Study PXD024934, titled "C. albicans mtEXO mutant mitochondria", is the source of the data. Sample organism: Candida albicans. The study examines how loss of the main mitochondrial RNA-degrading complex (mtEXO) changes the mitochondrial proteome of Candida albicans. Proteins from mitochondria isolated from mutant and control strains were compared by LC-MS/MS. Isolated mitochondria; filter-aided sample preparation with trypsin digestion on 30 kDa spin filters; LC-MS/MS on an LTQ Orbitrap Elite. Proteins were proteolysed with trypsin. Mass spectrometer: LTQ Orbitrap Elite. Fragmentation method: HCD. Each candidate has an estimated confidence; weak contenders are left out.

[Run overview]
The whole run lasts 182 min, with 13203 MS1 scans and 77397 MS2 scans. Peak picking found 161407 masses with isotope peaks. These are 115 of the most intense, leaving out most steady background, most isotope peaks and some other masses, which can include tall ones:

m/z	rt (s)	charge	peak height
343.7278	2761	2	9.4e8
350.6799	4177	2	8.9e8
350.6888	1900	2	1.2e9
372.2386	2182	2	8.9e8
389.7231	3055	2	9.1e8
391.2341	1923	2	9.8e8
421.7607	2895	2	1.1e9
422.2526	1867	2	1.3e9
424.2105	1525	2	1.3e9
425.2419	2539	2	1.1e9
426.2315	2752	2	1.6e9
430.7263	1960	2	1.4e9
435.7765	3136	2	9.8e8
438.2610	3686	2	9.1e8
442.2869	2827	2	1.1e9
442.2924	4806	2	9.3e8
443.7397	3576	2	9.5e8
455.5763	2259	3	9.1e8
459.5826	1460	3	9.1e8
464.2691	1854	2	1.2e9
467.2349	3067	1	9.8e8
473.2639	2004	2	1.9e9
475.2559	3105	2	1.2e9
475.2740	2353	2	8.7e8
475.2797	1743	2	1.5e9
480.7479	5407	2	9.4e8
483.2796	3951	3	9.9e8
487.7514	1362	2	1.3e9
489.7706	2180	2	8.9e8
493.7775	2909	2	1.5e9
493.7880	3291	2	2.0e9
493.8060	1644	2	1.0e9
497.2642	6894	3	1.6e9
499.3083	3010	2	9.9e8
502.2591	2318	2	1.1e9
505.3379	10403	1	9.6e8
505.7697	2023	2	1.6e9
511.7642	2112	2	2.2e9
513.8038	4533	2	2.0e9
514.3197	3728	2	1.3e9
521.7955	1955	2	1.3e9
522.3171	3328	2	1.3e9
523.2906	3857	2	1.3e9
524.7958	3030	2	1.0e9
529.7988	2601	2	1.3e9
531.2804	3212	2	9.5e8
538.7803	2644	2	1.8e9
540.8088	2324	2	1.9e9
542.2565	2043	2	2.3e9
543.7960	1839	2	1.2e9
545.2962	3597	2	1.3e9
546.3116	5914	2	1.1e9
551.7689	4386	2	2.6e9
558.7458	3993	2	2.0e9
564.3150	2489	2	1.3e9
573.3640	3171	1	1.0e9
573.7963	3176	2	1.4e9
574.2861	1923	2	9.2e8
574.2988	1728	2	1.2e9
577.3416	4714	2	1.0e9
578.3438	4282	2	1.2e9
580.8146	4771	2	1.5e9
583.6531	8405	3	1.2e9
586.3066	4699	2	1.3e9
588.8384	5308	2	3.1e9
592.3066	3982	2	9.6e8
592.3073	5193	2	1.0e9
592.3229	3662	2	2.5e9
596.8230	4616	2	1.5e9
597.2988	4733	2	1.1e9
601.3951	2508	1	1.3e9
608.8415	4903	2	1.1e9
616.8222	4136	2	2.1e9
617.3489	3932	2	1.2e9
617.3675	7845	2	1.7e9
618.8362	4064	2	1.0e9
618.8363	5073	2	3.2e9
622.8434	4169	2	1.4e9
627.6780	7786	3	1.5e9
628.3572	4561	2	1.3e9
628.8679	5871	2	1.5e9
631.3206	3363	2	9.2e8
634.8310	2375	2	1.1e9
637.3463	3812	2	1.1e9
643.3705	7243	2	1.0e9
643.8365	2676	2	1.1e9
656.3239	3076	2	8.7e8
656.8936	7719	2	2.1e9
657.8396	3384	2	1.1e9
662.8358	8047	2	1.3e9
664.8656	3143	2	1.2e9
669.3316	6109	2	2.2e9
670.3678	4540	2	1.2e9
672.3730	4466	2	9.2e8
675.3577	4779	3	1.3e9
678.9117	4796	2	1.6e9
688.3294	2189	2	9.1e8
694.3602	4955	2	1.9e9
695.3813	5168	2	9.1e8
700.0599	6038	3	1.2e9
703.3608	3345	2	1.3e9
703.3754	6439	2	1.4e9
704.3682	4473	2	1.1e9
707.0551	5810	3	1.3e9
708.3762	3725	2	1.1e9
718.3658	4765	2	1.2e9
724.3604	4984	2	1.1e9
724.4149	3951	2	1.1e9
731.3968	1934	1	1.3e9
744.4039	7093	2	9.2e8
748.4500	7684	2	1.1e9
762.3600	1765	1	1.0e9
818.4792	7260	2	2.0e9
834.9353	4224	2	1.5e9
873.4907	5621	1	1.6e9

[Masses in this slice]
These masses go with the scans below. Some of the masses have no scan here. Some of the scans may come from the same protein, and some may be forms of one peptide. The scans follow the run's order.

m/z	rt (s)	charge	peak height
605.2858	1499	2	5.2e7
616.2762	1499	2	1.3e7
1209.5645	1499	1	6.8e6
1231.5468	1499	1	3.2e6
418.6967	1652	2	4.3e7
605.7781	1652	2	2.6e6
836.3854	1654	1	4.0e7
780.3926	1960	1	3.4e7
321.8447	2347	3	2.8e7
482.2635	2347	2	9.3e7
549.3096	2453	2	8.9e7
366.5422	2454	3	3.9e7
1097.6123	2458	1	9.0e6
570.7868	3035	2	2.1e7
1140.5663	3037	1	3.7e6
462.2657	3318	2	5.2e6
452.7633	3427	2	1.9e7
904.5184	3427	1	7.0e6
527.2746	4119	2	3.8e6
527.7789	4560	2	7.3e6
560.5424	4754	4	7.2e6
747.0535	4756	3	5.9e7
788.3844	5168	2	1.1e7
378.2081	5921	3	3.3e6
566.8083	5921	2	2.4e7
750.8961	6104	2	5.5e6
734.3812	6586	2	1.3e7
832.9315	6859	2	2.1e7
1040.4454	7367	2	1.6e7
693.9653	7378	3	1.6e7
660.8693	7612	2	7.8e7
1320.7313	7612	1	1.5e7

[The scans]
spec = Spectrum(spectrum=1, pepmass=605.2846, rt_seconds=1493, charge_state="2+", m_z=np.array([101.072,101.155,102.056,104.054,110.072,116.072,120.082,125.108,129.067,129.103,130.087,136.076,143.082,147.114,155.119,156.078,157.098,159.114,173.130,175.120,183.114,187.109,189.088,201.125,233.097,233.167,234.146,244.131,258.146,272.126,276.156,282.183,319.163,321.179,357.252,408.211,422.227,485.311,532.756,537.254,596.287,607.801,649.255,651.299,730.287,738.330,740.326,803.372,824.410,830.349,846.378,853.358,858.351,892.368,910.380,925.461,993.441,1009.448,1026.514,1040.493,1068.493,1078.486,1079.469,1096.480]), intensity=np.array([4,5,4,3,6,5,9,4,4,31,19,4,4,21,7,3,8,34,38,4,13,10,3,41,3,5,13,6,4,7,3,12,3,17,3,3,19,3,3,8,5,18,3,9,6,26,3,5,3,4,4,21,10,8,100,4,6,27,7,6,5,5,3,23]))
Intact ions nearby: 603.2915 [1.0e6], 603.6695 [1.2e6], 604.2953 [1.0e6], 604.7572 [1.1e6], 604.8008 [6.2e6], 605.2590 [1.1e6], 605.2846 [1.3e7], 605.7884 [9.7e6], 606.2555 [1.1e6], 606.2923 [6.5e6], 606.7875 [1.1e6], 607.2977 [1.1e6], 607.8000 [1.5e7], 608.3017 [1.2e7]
Assignments: 147.114 [y1 +K], 234.146 [y2 +S], 321.179 [y3 +S], 422.227 [y4 +T], 537.254 [y5 +D], 651.299 [y6 +N], 738.330 [y7 +S], 853.358 [y8 +D], 910.380 [y9 +G], 1009.448 [y10 +V], 1096.480 [y11 +S], 201.125 [b2 +LS], 129.103 [y1-H2O], 130.087 [y1-NH3], 892.368 [y9-H2O], 183.114 [b2-H2O], 282.183 [b3-H2O], 173.130 [a2], 596.287 [precursor-H2O^2], 157.098 [int. VG], 159.114 [int. SV-CO], 187.109 [int. SV], 189.088 [int. TS], 244.131 [int. SVG], 272.126 [int. VGD]
Interpretation: LSVGDSNDTSSK, 99%
Source protein: Small ribosomal subunit protein bS18m (CAALFM_C104370CA, Q59KY7)

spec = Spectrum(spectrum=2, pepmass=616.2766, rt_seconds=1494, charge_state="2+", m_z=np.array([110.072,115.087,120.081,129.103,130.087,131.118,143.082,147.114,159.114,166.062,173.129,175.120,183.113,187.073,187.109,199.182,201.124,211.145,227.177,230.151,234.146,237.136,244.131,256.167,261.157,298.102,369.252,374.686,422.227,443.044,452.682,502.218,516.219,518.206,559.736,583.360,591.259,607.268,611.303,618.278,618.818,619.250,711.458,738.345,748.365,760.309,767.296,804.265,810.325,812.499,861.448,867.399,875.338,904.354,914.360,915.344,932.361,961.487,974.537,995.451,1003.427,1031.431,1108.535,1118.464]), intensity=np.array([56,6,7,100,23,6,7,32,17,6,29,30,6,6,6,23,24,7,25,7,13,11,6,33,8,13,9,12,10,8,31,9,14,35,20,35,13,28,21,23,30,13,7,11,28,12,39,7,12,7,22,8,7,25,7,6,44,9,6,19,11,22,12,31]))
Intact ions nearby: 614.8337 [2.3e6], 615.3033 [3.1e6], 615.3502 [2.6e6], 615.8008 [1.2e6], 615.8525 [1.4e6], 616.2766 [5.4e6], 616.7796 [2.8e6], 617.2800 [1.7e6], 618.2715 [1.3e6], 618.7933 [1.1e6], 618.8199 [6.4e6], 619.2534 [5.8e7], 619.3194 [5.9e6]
Against scan 1, the neutral mass is about 21.98 Da heavier. Shared peaks include scan 1's b2, y1, y2 and y4. Moved by the same mass: that scan's y7 to 760.309, y8 to 875.338, y9 to 932.361, y10 to 1031.431, y11 to 1118.464.
Assignments: 147.114 [y1 +K], 234.146 [y2 +S], 422.227 [y4 +TS], 760.309 [y7 +SND(+21.98)], 875.338 [y8 +D], 932.361 [y9 +G], 1031.431 [y10 +V], 516.219 [y10^2], 1118.464 [y11 +S], 559.736 [y11^2], 201.124 [b2 +LS], 810.325 [b8], 129.103 [y1-H2O], 130.087 [y1-NH3], 914.360 [y9-H2O], 915.344 [y9-NH3], 183.113 [b2-H2O], 173.129 [a2], 607.268 [precursor-H2O^2], 244.131 [int. SVG]
Interpretation: LSVGDSNDTSSK and a sodium ion in place of a proton (+21.982 Da), position not fixed by the fragments, 90%
Source protein: Small ribosomal subunit protein bS18m (CAALFM_C104370CA, Q59KY7)

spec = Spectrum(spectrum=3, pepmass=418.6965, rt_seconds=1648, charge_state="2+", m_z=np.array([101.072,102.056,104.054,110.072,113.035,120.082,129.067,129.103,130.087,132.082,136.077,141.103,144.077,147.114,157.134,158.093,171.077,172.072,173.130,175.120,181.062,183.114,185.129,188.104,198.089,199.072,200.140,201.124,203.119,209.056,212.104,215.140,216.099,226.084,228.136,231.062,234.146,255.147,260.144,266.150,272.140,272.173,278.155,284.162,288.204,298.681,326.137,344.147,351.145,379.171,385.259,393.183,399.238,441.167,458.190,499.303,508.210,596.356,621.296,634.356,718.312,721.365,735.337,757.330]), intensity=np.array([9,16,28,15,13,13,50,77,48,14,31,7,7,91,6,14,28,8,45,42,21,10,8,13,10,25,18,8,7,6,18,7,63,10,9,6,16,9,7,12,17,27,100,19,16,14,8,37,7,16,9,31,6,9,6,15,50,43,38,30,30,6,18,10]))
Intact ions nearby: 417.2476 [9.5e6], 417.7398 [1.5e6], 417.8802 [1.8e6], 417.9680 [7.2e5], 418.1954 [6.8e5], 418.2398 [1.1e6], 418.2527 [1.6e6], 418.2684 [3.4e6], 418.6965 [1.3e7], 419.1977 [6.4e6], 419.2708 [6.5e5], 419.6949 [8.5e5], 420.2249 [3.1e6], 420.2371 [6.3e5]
Assignments: 147.114 [y1 +K], 278.155 [y2 +M], 393.183 [y3 +D], 508.210 [y4 +D], 621.296 [y5 +I], 735.337 [y6 +N], 216.099 [b2 +TN], 129.103 [y1-H2O], 130.087 [y1-NH3], 260.144 [y2-H2O], 718.312 [y6-NH3], 198.089 [b2-H2O], 199.072 [b2-NH3], 188.104 [a2], 344.147 [int. IDD], 458.190 [int. NIDD], 104.054 [Imm-M]
Interpretation: TNIDDMK, 99%
Source protein: Small ribosomal subunit protein bS18m (CAALFM_C104370CA, Q59KY7)

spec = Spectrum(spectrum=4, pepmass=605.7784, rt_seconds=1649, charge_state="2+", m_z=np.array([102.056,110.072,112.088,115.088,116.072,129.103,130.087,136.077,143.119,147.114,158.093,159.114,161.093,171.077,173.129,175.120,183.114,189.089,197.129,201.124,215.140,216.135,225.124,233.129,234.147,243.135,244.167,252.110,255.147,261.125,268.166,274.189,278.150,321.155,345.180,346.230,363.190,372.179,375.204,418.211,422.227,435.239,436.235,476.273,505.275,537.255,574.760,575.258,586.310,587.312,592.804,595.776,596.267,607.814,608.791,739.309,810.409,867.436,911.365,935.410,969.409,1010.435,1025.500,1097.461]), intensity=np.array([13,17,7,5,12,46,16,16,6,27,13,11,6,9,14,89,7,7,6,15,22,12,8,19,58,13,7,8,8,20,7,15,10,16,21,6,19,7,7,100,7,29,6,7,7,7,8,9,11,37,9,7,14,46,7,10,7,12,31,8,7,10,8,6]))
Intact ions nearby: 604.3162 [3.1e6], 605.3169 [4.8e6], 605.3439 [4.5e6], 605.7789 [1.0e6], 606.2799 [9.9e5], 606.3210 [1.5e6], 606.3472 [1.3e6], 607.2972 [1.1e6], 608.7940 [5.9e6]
Compared with scan 1, this peptide measures about 0.99 Da heavier. The peaks in common include scan 1's b2, y1, y2, y4 and y5. Moved by the same mass: scan 1's y7 to 739.309, y9 to 911.365, y10 to 1010.435, y11 to 1097.461.
Assignments: 147.114 [y1 +K], 234.147 [y2 +S], 422.227 [y4 +TS], 537.255 [y5 +D], 739.309 [y7 +SN(+0.98)], 911.365 [y9 +GD], 1010.435 [y10 +V], 1097.461 [y11 +S], 201.124 [b2 +LS], 129.103 [y1-H2O], 130.087 [y1-NH3], 216.135 [y2-H2O], 183.114 [b2-H2O], 173.129 [a2]
Interpretation: LSVGDSN(+0.98)DTSSK, 95%
Source protein: Small ribosomal subunit protein bS18m (CAALFM_C104370CA, Q59KY7)

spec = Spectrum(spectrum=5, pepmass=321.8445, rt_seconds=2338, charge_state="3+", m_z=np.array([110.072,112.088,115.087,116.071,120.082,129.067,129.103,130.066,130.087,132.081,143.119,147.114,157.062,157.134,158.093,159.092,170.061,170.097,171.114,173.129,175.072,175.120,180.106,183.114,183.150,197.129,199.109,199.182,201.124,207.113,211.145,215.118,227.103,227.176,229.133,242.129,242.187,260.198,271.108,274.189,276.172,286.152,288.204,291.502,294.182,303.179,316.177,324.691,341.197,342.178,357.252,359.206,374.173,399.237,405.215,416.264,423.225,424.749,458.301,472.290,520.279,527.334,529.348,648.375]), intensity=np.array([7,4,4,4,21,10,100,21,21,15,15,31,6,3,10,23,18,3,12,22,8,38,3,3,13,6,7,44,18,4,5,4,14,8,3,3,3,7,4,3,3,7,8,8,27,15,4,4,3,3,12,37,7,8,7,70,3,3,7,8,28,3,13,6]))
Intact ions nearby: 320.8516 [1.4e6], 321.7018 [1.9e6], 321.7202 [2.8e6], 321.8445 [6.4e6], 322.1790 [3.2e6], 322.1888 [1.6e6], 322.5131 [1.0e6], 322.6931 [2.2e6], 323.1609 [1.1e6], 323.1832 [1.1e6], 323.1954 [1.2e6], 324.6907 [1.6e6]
Assignments: 147.114 [y1 +K], 423.225 [y3 +FE], 520.279 [y4 +P], 242.187 [b2 +KL], 129.103 [y1-H2O], 130.087 [y1-NH3], 130.066 [y2-NH3^2], 405.215 [y3-H2O], 120.082 [Imm-F]
Interpretation: KLSDPFEK, 75%; or KLSDPEFK, 15%
Two adjacent residues could be the other way round.
Source protein: Small ribosomal subunit protein bS18m (CAALFM_C104370CA, Q59KY7), if the peptide is right

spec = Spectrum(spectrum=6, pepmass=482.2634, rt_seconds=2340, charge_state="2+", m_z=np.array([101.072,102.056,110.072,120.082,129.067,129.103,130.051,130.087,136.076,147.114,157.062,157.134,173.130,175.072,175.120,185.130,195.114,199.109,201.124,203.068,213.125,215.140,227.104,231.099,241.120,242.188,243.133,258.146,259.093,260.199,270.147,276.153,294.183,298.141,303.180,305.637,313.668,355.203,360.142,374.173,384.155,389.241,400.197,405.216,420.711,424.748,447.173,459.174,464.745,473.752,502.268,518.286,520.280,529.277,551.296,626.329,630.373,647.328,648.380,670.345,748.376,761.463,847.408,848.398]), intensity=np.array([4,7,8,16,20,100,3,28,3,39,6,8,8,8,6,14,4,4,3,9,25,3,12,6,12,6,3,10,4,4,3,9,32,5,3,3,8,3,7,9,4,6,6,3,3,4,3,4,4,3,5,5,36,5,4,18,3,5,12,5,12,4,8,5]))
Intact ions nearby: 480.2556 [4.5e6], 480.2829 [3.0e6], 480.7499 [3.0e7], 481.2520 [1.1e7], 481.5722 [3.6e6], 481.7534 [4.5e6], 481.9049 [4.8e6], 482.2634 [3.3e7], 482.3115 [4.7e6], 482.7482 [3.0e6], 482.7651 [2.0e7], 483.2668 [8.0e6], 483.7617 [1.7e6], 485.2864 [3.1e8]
Assignments: 147.114 [y1 +K], 276.153 [y2 +E], 520.280 [y4 +PF], 242.188 [b2 +KL], 129.103 [y1-H2O], 130.087 [y1-NH3], 258.146 [y2-H2O], 405.216 [y3-H2O], 502.268 [y4-H2O], 670.345 [b6-H2O], 400.197 [b7-H2O^2], 473.752 [precursor-NH3^2], 374.173 [int. PFE], 102.056 [Imm-E], 120.082 [Imm-F]
Interpretation: KLSDPFEK, 99%
Source protein: Small ribosomal subunit protein bS18m (CAALFM_C104370CA, Q59KY7)

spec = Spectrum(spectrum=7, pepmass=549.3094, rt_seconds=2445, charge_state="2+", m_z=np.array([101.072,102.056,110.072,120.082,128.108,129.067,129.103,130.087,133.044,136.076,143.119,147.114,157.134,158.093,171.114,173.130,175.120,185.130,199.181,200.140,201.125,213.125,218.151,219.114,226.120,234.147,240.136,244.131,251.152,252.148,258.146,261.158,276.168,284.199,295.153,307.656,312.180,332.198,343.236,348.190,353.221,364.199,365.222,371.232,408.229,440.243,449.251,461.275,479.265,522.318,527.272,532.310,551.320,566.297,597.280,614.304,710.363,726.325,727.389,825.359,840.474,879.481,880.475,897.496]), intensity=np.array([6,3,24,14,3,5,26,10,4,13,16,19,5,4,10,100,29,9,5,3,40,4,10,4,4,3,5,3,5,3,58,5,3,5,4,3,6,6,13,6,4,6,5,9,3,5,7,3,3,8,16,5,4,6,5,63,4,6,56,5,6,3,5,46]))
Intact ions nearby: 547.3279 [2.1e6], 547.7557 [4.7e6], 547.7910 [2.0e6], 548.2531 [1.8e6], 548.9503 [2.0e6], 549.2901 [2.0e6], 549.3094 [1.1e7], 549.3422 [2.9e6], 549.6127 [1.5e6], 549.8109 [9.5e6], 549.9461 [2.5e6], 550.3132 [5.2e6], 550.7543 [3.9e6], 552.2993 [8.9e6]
Assignments: 175.120 [y1 +R], 312.180 [y2 +H], 440.243 [y3 +Q], 527.272 [y4 +S], 614.304 [y5 +S], 307.656 [y5^2], 727.389 [y6 +L], 364.199 [y6^2], 840.474 [y7 +L], 897.496 [y8 +G], 449.251 [y8^2], 201.125 [b2 +SL], 258.146 [b3 +G], 371.232 [b4 +L], 158.093 [y1-NH3], 295.153 [y2-NH3], 597.280 [y5-NH3], 710.363 [y6-NH3], 879.481 [y8-H2O], 880.475 [y8-NH3], 240.136 [b3-H2O], 353.221 [b4-H2O], 173.130 [a2], 343.236 [a4], 143.119 [int. LG-CO], 171.114 [int. LG], 284.199 [int. LGL], 101.072 [Imm-Q], 110.072 [Imm-H]
Interpretation: SLGLLSSQHR, 99%
Source protein: Small ribosomal subunit protein bS18m (CAALFM_C104370CA, Q59KY7)

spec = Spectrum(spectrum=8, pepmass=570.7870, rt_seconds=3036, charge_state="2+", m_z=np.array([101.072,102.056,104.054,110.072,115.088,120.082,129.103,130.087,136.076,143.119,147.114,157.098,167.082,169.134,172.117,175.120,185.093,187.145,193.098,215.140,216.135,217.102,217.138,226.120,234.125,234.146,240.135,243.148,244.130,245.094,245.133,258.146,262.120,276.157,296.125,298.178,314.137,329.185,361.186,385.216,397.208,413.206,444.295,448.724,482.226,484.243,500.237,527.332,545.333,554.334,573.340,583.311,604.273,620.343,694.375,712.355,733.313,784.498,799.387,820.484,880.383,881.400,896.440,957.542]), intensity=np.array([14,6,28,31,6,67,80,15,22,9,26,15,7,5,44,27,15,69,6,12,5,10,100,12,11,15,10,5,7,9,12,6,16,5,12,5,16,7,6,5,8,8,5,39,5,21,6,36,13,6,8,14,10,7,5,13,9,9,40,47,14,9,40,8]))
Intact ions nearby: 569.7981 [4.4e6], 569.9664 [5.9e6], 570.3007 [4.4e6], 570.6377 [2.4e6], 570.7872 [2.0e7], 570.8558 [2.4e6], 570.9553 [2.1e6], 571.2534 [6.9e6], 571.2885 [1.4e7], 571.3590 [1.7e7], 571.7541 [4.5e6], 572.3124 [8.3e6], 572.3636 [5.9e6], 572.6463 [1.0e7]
Assignments: 147.114 [y1 +K], 234.146 [y2 +S], 397.208 [y3 +Y], 484.243 [y4 +S], 583.311 [y5 +V], 712.355 [y6 +E], 799.387 [y7 +S], 896.440 [y8 +P], 448.724 [y8^2], 245.133 [b2 +ML], 129.103 [y1-H2O], 130.087 [y1-NH3], 216.135 [y2-H2O], 217.138 [a2], 296.125 [int. PSE-H2O], 298.178 [int. LPS], 314.137 [int. PSE], 413.206 [int. PSEV], 500.237 [int. PSEVS], 102.056 [Imm-E], 104.054 [Imm-M], 136.076 [Imm-Y]
Interpretation: MLPSEVSYSK, 99%
Source protein: Protein FMP42 (CAALFM_C503470CA, A0A1D8PNP7)
Probable second peptide in the scan: FNFENEGER/2 at m/z 571.25, with 175.120 [y1], 262.120 [b2], 361.186 [y3], 604.273 [y5], 733.313 [y6], 880.383 [y7]

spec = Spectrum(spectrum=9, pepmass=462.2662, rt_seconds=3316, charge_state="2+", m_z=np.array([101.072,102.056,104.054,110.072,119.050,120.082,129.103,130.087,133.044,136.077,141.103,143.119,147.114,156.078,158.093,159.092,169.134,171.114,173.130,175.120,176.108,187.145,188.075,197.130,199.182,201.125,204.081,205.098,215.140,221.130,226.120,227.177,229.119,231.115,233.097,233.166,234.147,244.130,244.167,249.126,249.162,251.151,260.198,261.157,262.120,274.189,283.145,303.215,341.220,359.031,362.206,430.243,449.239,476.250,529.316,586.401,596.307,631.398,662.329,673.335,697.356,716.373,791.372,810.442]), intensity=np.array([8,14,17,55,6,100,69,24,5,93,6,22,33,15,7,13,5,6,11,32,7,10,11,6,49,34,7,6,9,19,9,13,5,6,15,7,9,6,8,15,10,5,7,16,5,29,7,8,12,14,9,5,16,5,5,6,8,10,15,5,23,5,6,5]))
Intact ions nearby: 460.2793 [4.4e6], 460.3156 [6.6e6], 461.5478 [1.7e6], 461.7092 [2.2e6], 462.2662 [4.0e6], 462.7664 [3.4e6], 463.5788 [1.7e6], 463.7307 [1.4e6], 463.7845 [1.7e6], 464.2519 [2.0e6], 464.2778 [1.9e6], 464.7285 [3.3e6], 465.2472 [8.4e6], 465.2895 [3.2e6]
Assignments: 147.114 [y1 +K], 261.157 [y2 +N], 362.206 [y3 +T], 449.239 [y4 +S], 596.307 [y5 +F], 697.356 [y6 +T], 810.442 [y7 +L], 227.177 [b2 +LL], 129.103 [y1-H2O], 130.087 [y1-NH3], 244.130 [y2-NH3], 199.182 [a2], 120.082 [Imm-F]
Interpretation: LLTFSTNK, 99%
Source protein: ATP-dependent RNA helicase DBP9 (DBP9, Q5A4P9)

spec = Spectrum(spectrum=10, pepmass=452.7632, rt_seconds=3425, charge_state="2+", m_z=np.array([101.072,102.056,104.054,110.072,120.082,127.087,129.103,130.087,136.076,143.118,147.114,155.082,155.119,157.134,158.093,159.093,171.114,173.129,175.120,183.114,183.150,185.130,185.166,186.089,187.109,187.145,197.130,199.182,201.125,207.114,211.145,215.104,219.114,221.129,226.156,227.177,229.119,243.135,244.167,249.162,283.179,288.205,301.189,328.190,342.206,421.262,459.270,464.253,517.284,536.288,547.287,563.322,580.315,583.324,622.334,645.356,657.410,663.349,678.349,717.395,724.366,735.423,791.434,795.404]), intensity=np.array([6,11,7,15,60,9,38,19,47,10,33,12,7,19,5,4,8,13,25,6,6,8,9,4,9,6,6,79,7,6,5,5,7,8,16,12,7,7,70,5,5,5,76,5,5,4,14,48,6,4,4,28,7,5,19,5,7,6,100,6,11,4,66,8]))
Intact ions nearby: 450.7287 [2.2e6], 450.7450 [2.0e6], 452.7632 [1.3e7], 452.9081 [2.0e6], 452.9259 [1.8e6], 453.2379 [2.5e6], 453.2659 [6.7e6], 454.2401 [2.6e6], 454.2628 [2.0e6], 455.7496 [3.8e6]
Assignments: 147.114 [y1 +K], 244.167 [y2 +P], 301.189 [y3 +G], 464.253 [y4 +Y], 563.322 [y5 +V], 678.349 [y6 +D], 791.434 [y7 +L], 227.177 [b2 +IL], 342.206 [b3 +D], 129.103 [y1-H2O], 130.087 [y1-NH3], 226.156 [y2-H2O], 283.179 [y3-H2O], 199.182 [a2], 127.087 [int. GP-CO], 155.082 [int. GP], 187.109 [int. DV-CO], 201.125 [int. LD-CO], 215.104 [int. DV], 229.119 [int. LD], 328.190 [int. LDV], 136.076 [Imm-Y]
Interpretation: ILDVYGPK, 99%
Source protein: Protein FMP42 (CAALFM_C503470CA, A0A1D8PNP7)

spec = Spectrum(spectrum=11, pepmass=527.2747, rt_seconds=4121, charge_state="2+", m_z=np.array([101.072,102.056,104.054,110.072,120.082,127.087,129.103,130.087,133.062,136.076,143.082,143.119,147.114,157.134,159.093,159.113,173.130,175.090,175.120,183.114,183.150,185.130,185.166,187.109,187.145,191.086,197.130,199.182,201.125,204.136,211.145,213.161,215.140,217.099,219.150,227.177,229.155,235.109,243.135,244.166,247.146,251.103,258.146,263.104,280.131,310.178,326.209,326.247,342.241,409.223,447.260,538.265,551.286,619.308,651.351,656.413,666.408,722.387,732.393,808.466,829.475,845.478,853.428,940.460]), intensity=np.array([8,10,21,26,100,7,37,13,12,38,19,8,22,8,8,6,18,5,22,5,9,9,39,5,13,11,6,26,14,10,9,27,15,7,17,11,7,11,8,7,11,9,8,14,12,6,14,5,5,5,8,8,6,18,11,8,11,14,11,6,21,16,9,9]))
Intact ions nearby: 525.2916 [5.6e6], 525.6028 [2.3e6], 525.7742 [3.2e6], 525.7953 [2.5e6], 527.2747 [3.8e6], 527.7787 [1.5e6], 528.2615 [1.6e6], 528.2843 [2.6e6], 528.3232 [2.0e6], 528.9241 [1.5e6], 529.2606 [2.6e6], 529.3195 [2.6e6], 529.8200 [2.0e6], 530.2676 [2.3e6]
Assignments: 175.120 [y1 +R], 409.223 [y3 +YA], 538.265 [y4 +E], 651.351 [y5 +I], 722.387 [y6 +A], 853.428 [y7 +M], 940.460 [y8 +S], 201.125 [b2 +LS], 183.114 [b2-H2O], 173.130 [a2], 102.056 [Imm-E], 104.054 [Imm-M], 136.076 [Imm-Y]
Interpretation: LSMAIEYAR, 99%
Source protein: Small ribosomal subunit protein bS18m (CAALFM_C104370CA, Q59KY7)

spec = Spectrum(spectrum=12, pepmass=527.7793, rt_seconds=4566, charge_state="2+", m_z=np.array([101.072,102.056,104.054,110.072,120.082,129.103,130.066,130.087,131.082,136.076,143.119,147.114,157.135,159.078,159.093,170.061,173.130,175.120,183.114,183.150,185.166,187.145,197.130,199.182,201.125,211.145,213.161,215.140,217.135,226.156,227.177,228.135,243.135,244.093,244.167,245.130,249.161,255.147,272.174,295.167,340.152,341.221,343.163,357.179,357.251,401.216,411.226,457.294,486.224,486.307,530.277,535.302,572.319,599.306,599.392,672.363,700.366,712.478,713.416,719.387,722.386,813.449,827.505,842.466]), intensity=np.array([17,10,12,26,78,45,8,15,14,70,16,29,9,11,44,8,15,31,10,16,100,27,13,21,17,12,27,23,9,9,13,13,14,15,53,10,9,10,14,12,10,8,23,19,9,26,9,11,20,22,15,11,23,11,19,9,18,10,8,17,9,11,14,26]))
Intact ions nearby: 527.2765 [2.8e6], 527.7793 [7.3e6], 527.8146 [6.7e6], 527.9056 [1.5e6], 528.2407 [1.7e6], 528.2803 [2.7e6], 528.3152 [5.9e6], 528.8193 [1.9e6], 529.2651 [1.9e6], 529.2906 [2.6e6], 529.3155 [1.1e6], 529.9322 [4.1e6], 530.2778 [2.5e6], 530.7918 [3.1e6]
Assignments: 175.120 [y1 +R], 722.386 [y6], 201.125 [b2 +LS], 183.114 [b2-H2O], 173.130 [a2], 102.056 [Imm-E], 104.054 [Imm-M], 136.076 [Imm-Y]
Interpretation: LSMAIEYAR selected as M+1, 25%; or TVFSNNFPK selected as M+1, 10%; or something else, 65%
Different peptides fit this precursor.
Source protein: Small ribosomal subunit protein bS18m (CAALFM_C104370CA, Q59KY7), if the peptide is right

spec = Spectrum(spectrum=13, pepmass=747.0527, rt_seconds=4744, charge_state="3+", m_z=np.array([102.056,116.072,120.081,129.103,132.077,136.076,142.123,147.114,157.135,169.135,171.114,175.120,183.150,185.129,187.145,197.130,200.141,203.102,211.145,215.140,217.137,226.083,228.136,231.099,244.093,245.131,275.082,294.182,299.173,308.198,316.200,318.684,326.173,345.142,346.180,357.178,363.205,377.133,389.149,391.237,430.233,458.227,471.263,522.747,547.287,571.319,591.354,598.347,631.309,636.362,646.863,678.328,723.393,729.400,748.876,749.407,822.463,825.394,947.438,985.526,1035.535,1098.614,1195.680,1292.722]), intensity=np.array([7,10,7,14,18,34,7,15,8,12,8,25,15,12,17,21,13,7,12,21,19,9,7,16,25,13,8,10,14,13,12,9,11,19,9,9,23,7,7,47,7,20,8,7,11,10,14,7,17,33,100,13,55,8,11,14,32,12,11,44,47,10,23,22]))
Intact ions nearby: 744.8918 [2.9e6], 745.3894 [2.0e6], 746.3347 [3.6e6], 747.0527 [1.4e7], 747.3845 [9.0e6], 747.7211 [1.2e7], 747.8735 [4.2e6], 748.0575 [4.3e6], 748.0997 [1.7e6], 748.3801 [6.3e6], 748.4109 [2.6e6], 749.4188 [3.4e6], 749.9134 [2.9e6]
Assignments: 175.120 [y1 +R], 636.362 [y5], 318.684 [y5^2], 723.393 [y6 +S], 822.463 [y7 +V], 985.526 [y8 +Y], 1098.614 [y9 +I], 1292.722 [y11 +PP], 646.863 [y11^2], 215.140 [b2 +IT], 458.227 [b4 +EN], 947.438 [b9], 197.130 [b2-H2O], 326.173 [b3-H2O], 187.145 [a2], 430.233 [a4], 183.150 [int. PI-CO], 200.141 [int. NI-CO], 203.102 [int. TE-CO], 211.145 [int. PI], 226.083 [int. EN-H2O], 228.136 [int. NI], 231.099 [int. TE], 244.093 [int. EN], 308.198 [int. PPI], 345.142 [int. TEN], 357.178 [int. ENI], 377.133 [int. SSSD], 471.263 [int. PPIY], 102.056 [Imm-E], 136.076 [Imm-Y]
Interpretation: ITENISSSDPPIYVSPNLHR, 99%
Source protein: Small ribosomal subunit protein bS18m (CAALFM_C104370CA, Q59KY7)

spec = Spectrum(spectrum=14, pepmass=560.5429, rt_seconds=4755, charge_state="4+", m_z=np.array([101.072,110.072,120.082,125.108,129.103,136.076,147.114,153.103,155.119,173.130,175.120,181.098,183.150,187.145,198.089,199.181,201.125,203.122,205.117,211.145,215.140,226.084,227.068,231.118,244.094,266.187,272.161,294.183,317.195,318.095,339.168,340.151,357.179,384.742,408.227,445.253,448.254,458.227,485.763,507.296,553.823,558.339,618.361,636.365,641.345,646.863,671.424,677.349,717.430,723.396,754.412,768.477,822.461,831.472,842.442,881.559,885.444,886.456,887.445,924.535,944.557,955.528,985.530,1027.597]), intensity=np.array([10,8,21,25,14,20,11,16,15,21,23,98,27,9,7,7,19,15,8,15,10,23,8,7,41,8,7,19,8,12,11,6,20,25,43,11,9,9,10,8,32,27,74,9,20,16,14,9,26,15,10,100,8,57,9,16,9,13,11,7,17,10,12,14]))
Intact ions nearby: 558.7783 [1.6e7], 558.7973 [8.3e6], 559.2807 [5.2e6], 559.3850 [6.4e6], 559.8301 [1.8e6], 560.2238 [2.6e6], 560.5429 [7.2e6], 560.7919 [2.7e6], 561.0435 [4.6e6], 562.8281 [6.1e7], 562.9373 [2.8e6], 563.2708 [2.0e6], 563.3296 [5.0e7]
Same neutral mass as scan 13, at another charge and at about the same time. The peaks in common include that scan's b2, b4, y1, y5, y6, y7, y8 and y11^2.
Assignments: 175.120 [y1 +R], 636.365 [y5], 723.396 [y6 +S], 822.461 [y7 +V], 985.530 [y8 +Y], 646.863 [y11^2 +PPI], 215.140 [b2 +IT], 458.227 [b4 +EN], 187.145 [a2], 110.072 [Imm-H], 136.076 [Imm-Y]
Interpretation: ITENISSSDPPIYVSPNLHR, 90%
Source protein: Small ribosomal subunit protein bS18m (CAALFM_C104370CA, Q59KY7)

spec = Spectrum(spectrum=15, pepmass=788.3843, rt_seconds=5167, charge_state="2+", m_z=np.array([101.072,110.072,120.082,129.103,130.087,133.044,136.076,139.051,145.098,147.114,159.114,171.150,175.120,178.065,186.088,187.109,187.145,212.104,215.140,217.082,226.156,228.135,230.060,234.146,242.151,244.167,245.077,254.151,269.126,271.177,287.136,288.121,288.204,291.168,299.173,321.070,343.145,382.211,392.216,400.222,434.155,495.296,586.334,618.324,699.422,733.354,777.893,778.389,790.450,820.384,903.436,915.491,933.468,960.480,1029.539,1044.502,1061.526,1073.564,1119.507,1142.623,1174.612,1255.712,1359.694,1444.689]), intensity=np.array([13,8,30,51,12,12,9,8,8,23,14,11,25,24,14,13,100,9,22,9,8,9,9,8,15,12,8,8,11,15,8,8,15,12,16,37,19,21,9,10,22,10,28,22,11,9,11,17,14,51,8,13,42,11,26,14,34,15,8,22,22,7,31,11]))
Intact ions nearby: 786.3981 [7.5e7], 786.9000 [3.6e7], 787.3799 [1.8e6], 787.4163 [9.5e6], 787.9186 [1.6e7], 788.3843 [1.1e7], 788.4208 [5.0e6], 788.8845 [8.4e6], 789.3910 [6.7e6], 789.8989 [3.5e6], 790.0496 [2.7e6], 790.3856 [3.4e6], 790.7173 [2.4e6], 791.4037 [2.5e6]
Assignments: 175.120 [y1 +R], 586.334 [y5], 699.422 [y6 +L], 915.491 [y8 +SE], 1029.539 [y9 +N], 1142.623 [y10 +L], 1255.712 [y11 +I], 321.070 [b2 +C(+57.02)C(+57.02)], 434.155 [b3 +I], 133.044 [a1]
Interpretation: C(+57.02)C(+57.02)ILNSELPINSR, 90%
Source protein: ATP-dependent RNA helicase DBP9 (DBP9, Q5A4P9)

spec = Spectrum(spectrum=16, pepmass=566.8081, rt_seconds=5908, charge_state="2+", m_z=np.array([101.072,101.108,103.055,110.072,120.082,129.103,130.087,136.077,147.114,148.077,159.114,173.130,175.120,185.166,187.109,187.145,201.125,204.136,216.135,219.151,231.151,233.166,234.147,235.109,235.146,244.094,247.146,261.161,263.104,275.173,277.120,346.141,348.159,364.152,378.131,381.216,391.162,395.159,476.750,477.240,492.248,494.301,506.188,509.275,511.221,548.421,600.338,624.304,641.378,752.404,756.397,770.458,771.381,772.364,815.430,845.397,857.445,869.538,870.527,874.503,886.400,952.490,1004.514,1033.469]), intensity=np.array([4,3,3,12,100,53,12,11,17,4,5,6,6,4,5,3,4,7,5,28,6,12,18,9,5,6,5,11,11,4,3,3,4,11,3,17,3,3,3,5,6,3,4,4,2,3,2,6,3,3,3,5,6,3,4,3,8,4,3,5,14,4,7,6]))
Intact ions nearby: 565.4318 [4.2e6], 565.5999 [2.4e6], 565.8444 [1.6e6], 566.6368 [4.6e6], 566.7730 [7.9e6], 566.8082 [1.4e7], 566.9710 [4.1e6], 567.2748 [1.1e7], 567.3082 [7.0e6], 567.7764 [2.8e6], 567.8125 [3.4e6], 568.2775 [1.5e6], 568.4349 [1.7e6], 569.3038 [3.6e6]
Assignments: 147.114 [y1 +K], 234.147 [y2 +S], 381.216 [y3 +F], 494.301 [y4 +L], 756.397 [y6 +DF], 857.445 [y7 +T], 1004.514 [y8 +F], 492.248 [b4], 752.404 [b6 +FL], 129.103 [y1-H2O], 130.087 [y1-NH3], 216.135 [y2-H2O], 101.108 [a1], 346.141 [int. FTD-H2O], 364.152 [int. FTD], 477.240 [int. TDFL], 511.221 [int. FTDF], 120.082 [Imm-F]
Interpretation: KFTDFLFSK, 99%
Source protein: Mitochondrial pyruvate carrier (CAALFM_C302620CA, A0A1D8PJH2)

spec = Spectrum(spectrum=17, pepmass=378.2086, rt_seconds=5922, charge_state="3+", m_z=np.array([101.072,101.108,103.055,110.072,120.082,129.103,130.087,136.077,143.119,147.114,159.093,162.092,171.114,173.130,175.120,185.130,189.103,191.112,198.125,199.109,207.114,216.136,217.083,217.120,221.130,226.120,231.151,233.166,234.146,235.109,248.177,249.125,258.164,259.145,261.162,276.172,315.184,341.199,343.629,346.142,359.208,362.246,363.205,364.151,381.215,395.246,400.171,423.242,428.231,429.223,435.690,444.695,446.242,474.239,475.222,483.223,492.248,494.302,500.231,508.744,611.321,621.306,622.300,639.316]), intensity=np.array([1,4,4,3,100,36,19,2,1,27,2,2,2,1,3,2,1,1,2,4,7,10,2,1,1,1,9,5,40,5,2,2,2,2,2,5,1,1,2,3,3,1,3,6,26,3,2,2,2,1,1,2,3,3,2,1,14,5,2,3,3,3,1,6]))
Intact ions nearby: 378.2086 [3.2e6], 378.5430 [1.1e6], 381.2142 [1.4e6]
The same neutral mass as scan 16, at another charge and at about the same time. Shared peaks include that scan's b4, y1, y2, y3 and y4.
Assignments: 147.114 [y1 +K], 234.146 [y2 +S], 381.215 [y3 +F], 191.112 [y3^2], 494.302 [y4 +L], 429.223 [y7^2 +TDF], 276.172 [b2 +KF], 492.248 [b4 +TD], 639.316 [b5 +F], 129.103 [y1-H2O], 130.087 [y1-NH3], 216.136 [y2-H2O], 217.120 [y2-NH3], 363.205 [y3-H2O], 258.164 [b2-H2O], 259.145 [b2-NH3], 359.208 [b3-H2O], 474.239 [b4-H2O], 475.222 [b4-NH3], 621.306 [b5-H2O], 101.108 [a1], 248.177 [a2], 611.321 [a5], 207.114 [int. FS-CO], 217.083 [int. TD], 221.130 [int. FT-CO], 233.166 [int. FL-CO], 235.109 [int. FS], 249.125 [int. FT], 261.162 [int. FL], 346.142 [int. FTD-H2O], 364.151 [int. FTD], 120.082 [Imm-F]
Interpretation: KFTDFLFSK, 99%
Source protein: Mitochondrial pyruvate carrier (CAALFM_C302620CA, A0A1D8PJH2)

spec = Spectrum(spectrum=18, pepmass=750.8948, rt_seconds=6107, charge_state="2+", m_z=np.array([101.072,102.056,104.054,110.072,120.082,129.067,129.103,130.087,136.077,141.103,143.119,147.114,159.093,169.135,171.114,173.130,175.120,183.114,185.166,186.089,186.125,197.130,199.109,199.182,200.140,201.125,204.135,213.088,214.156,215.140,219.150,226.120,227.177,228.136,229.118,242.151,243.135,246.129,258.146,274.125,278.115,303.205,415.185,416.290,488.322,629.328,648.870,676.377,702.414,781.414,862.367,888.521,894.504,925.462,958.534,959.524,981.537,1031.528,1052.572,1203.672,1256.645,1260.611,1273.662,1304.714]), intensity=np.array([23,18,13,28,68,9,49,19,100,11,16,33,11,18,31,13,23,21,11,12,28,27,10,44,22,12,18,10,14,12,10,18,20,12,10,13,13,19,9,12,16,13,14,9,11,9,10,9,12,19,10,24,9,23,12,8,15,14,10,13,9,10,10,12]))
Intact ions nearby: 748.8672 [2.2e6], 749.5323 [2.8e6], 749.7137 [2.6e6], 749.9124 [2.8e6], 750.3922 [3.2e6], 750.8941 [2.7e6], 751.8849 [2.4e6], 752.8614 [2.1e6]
Assignments: 147.114 [y1 +K], 781.414 [y7], 894.504 [y8 +L], 981.537 [y9 +S], 1052.572 [y10 +A], 171.114 [b2 +IG], 129.103 [y1-H2O], 130.087 [y1-NH3], 258.146 [y2-H2O], 143.119 [a2], 102.056 [Imm-E], 120.082 [Imm-F], 136.077 [Imm-Y]
Interpretation: IGYNASLGSFTLEK selected as M+1, 90%
Source protein: Protein FMP42 (CAALFM_C503470CA, A0A1D8PNP7)

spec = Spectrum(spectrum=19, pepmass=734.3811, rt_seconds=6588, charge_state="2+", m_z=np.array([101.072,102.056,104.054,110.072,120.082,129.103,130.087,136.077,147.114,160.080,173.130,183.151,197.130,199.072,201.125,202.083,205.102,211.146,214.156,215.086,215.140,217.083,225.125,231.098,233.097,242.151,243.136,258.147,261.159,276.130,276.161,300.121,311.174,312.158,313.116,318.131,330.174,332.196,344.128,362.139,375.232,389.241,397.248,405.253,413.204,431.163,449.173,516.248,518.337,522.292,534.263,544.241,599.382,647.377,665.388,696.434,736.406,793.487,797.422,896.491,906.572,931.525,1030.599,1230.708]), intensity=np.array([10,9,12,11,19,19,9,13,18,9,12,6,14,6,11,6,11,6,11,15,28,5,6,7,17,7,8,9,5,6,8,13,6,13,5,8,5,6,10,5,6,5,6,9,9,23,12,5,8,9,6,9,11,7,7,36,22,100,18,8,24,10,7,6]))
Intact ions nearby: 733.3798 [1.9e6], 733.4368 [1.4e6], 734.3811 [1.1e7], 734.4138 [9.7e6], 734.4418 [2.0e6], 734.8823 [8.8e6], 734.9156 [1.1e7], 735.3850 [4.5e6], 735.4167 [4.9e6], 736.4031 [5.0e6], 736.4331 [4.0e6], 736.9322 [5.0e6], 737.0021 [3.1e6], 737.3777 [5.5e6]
Assignments: 147.114 [y1 +K], 522.292 [y4 +FVE], 797.422 [y6 +FQ], 896.491 [y7 +V], 243.136 [b2 +EL], 129.103 [y1-H2O], 130.087 [y1-NH3], 258.147 [y2-H2O], 225.125 [b2-H2O], 312.158 [b3-H2O], 102.056 [a1], 215.140 [a2], 101.072 [Imm-Q], 120.082 [Imm-F]
Interpretation: ELSNQVFQFVEK, 90%
Source protein: ATP-dependent RNA helicase DBP9 (DBP9, Q5A4P9)
Probable second peptide in the scan: MTESILPPPILEK/2 at m/z 734.41, with 233.097 [b2], 362.139 [b3], 389.241 [y3], 449.173 [b4], 599.382 [y5], 696.434 [y6], 793.487 [y7], 906.572 [y8]

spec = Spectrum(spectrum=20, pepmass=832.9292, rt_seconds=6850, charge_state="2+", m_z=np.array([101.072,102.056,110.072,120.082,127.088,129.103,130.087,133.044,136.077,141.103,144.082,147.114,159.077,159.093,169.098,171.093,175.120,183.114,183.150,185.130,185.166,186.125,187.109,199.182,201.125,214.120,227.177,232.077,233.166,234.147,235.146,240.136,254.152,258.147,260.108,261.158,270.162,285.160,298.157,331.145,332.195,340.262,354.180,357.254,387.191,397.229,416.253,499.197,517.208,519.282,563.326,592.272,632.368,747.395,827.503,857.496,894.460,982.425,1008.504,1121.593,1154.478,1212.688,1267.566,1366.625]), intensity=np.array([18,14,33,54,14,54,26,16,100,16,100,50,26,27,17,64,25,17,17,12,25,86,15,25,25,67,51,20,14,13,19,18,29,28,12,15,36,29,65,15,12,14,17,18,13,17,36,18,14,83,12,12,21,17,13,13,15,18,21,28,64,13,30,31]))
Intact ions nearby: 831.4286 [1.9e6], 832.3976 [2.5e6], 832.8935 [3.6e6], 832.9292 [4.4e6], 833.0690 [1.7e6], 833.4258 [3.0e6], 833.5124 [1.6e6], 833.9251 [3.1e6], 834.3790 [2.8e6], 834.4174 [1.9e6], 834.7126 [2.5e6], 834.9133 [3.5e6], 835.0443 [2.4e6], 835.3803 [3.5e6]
Assignments: 147.114 [y1 +K], 234.147 [y2 +S], 519.282 [y5 +PTS], 632.368 [y6 +L], 747.395 [y7 +D], 894.460 [y8 +F], 1008.504 [y9 +N], 1121.593 [y10 +L], 214.120 [b2 +NV], 285.160 [b3 +A], 129.103 [y1-H2O], 130.087 [y1-NH3], 186.125 [a2], 331.145 [int. VAC(+57.02)], 120.082 [Imm-F], 133.044 [Imm-C(cam)]
Interpretation: NVAC(+57.02)VLNFDLPTSSK, 90%
Source protein: ATP-dependent RNA helicase DBP9 (DBP9, Q5A4P9)

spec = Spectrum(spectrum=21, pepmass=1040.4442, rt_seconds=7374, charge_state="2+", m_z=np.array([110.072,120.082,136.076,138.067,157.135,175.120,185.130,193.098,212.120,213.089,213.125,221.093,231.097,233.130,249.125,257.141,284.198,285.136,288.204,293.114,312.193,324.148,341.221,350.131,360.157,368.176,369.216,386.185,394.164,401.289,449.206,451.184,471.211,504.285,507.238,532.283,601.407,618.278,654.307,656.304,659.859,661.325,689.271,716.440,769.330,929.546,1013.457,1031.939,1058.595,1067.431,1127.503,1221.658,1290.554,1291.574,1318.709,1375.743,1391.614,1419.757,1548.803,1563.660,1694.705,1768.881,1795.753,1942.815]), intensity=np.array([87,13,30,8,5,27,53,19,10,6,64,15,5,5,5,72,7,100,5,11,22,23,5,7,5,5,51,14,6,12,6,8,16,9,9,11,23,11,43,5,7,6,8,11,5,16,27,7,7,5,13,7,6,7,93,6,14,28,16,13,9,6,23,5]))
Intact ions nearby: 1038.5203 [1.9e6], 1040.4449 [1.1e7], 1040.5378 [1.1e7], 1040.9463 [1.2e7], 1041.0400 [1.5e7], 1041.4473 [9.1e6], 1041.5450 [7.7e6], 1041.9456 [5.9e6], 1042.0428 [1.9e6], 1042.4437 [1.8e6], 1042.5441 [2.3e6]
Assignments: 175.120 [y1 +R], 507.238 [y4 +SMN], 654.307 [y5 +F], 769.330 [y6 +D], 1013.457 [y8 +PF], 1127.503 [y9 +N], 1290.554 [y10 +Y], 1391.614 [y11 +T], 1563.660 [y13 +GD], 1694.705 [y14 +M], 1795.753 [y15 +T], 1942.815 [y16 +F], 285.136 [b2 +HF], 386.185 [b3 +T], 689.271 [b6 +MGD], 1067.431 [b9 +TYN], 368.176 [b3-H2O], 257.141 [a2], 1031.939 [precursor-NH3^2], 249.125 [int. FT], 360.157 [int. PFD], 110.072 [Imm-H], 120.082 [Imm-F], 136.076 [Imm-Y]
Interpretation: HFTMGDTYNPFDFSMNR, 99%
Source protein: Small ribosomal subunit protein bS18m (CAALFM_C104370CA, Q59KY7)

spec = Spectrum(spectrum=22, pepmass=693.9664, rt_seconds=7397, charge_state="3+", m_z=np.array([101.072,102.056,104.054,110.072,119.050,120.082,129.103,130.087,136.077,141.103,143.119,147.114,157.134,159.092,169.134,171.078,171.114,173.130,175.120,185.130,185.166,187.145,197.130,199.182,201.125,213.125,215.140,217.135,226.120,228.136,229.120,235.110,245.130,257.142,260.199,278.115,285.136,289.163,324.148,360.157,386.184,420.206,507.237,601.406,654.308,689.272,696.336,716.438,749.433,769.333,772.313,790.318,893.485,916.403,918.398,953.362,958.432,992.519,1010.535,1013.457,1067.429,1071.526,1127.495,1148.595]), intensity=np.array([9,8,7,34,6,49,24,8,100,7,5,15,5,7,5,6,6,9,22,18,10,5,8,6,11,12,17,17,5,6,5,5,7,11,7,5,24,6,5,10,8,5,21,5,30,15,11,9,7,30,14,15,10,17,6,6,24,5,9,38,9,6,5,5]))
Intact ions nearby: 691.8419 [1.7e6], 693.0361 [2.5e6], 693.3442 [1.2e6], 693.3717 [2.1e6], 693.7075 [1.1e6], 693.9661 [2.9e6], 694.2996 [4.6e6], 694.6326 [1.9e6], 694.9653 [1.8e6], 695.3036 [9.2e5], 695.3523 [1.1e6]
The same neutral mass as scan 21, in a different charge state and at about the same time. Recurring here: scan 21's b6, b9, y1, y4, y5, y6, y8 and y9.
Assignments: 175.120 [y1 +R], 289.163 [y2 +N], 420.206 [y3 +M], 507.237 [y4 +S], 654.308 [y5 +F], 769.333 [y6 +D], 916.403 [y7 +F], 1013.457 [y8 +P], 1127.495 [y9 +N], 285.136 [b2 +HF], 386.184 [b3 +T], 689.272 [b6 +MGD], 790.318 [b7 +T], 1067.429 [b9 +YN], 772.313 [b7-H2O], 257.142 [a2], 217.135 [int. PF-CO], 235.110 [int. FS], 245.130 [int. PF], 278.115 [int. YN], 360.157 [int. PFD], 104.054 [Imm-M], 110.072 [Imm-H], 120.082 [Imm-F], 136.077 [Imm-Y]
Interpretation: HFTMGDTYNPFDFSMNR, 99%
Source protein: Small ribosomal subunit protein bS18m (CAALFM_C104370CA, Q59KY7)

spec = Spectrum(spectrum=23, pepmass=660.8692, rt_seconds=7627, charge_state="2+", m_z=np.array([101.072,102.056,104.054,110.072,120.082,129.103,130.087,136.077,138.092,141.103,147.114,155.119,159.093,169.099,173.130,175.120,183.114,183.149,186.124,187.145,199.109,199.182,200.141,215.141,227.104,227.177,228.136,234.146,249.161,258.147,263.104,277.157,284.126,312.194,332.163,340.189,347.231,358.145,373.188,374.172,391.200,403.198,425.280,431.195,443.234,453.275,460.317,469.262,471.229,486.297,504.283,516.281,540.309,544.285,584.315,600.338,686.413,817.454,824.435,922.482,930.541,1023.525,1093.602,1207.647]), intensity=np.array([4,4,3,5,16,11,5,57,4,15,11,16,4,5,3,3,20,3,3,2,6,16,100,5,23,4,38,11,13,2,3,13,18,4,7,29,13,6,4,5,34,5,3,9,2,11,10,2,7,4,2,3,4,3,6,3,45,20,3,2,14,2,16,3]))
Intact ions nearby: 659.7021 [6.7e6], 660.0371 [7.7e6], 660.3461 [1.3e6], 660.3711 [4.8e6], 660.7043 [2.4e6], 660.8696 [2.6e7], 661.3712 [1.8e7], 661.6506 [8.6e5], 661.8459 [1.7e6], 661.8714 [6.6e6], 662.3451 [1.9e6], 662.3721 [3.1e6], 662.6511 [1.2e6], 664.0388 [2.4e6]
Assignments: 147.114 [y1 +K], 234.146 [y2 +S], 347.231 [y3 +L], 460.317 [y4 +I], 686.413 [y6 +PE], 817.454 [y7 +M], 930.541 [y8 +L], 1093.602 [y9 +Y], 228.136 [b2 +NL], 391.200 [b3 +Y], 504.283 [b4 +L], 129.103 [y1-H2O], 130.087 [y1-NH3], 373.188 [b3-H2O], 374.172 [b3-NH3], 200.141 [a2], 199.109 [int. PE-CO], 227.104 [int. PE], 249.161 [int. LY-CO], 277.157 [int. LY], 340.189 [int. PEI], 358.145 [int. MPE], 453.275 [int. PEIL], 471.229 [int. LMPE], 540.309 [int. PEILS], 102.056 [Imm-E], 104.054 [Imm-M], 136.077 [Imm-Y]
Interpretation: NLYLMPEILSK, 99%
Source protein: Small ribosomal subunit protein bS18m (CAALFM_C104370CA, Q59KY7)
Probable second peptide in the scan: LIPADFILAAQSHNPIEK/3 at m/z 659.70, with 227.177 [b2], 486.297 [y4], 600.338 [y5], 824.435 [y7], 1023.525 [y9], 1207.647 [y11]

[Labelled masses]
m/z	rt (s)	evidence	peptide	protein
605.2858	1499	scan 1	LSVGDSNDTSSK	Small ribosomal subunit protein bS18m (Q59KY7)
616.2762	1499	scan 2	LSVGDSNDTSSK plus a sodium ion in place of a proton (+21.982 Da), site not determined	Small ribosomal subunit protein bS18m (Q59KY7)
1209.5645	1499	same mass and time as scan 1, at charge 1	LSVGDSNDTSSK	Small ribosomal subunit protein bS18m (Q59KY7)
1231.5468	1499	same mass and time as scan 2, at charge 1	LSVGDSNDTSSK with a sodium ion in place of a proton (+21.982 Da); the site is not settled	Small ribosomal subunit protein bS18m (Q59KY7)
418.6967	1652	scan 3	TNIDDMK	Small ribosomal subunit protein bS18m (Q59KY7)
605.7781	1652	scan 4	LSVGDSN(+0.98)DTSSK	Small ribosomal subunit protein bS18m (Q59KY7)
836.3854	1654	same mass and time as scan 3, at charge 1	TNIDDMK	Small ribosomal subunit protein bS18m (Q59KY7)
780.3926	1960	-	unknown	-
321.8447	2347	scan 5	KLSDPFEK (uncertain)	Small ribosomal subunit protein bS18m (Q59KY7), if the peptide is right
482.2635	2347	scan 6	KLSDPFEK	Small ribosomal subunit protein bS18m (Q59KY7)
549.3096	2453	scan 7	SLGLLSSQHR	Small ribosomal subunit protein bS18m (Q59KY7)
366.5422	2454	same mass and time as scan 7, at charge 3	SLGLLSSQHR	Small ribosomal subunit protein bS18m (Q59KY7)
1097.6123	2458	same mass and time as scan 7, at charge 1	SLGLLSSQHR	Small ribosomal subunit protein bS18m (Q59KY7)
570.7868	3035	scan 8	MLPSEVSYSK	Protein FMP42 (A0A1D8PNP7)
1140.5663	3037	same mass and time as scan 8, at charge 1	MLPSEVSYSK	Protein FMP42 (A0A1D8PNP7)
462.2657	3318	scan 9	LLTFSTNK	DBP9
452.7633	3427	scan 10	ILDVYGPK	Protein FMP42 (A0A1D8PNP7)
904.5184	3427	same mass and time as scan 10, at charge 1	ILDVYGPK	Protein FMP42 (A0A1D8PNP7)
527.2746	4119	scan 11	LSMAIEYAR	Small ribosomal subunit protein bS18m (Q59KY7)
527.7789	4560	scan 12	LSMAIEYAR selected as M+1 (only a guess)	Small ribosomal subunit protein bS18m (Q59KY7), if the peptide is right
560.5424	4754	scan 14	ITENISSSDPPIYVSPNLHR	Small ribosomal subunit protein bS18m (Q59KY7)
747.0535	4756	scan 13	ITENISSSDPPIYVSPNLHR	Small ribosomal subunit protein bS18m (Q59KY7)
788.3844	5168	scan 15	C(+57.02)C(+57.02)ILNSELPINSR	DBP9
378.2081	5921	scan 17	KFTDFLFSK	Mitochondrial pyruvate carrier (A0A1D8PJH2)
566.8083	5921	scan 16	KFTDFLFSK	Mitochondrial pyruvate carrier (A0A1D8PJH2)
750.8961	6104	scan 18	IGYNASLGSFTLEK selected as M+1	Protein FMP42 (A0A1D8PNP7)
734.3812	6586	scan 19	ELSNQVFQFVEK	DBP9
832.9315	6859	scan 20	NVAC(+57.02)VLNFDLPTSSK	DBP9
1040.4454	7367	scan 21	HFTMGDTYNPFDFSMNR	Small ribosomal subunit protein bS18m (Q59KY7)
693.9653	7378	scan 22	HFTMGDTYNPFDFSMNR	Small ribosomal subunit protein bS18m (Q59KY7)
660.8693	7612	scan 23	NLYLMPEILSK	Small ribosomal subunit protein bS18m (Q59KY7)
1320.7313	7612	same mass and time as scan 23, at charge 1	NLYLMPEILSK	Small ribosomal subunit protein bS18m (Q59KY7)

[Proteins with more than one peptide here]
- Scans 1, 2, 3, 4, 6, 7, 11, 13, 14, 21, 22 and 23: 8 peptides of Small ribosomal subunit protein bS18m (CAALFM_C104370CA, Q59KY7). These scans cover residues 32-50, 76-112, 124-131, 138-148 and 172-190 of its 200 residues. Scans 5 and 12 may belong here too.
- Scans 8, 10 and 18: 3 peptides of Protein FMP42 (CAALFM_C503470CA, A0A1D8PNP7). These scans cover residues 1-10, 100-107 and 190-203 of its 498 residues.
- Scans 9, 15, 19 and 20: 4 peptides of ATP-dependent RNA helicase DBP9 (DBP9, Q5A4P9). These scans cover residues 96-115, 289-301 and 373-387 of its 574 residues.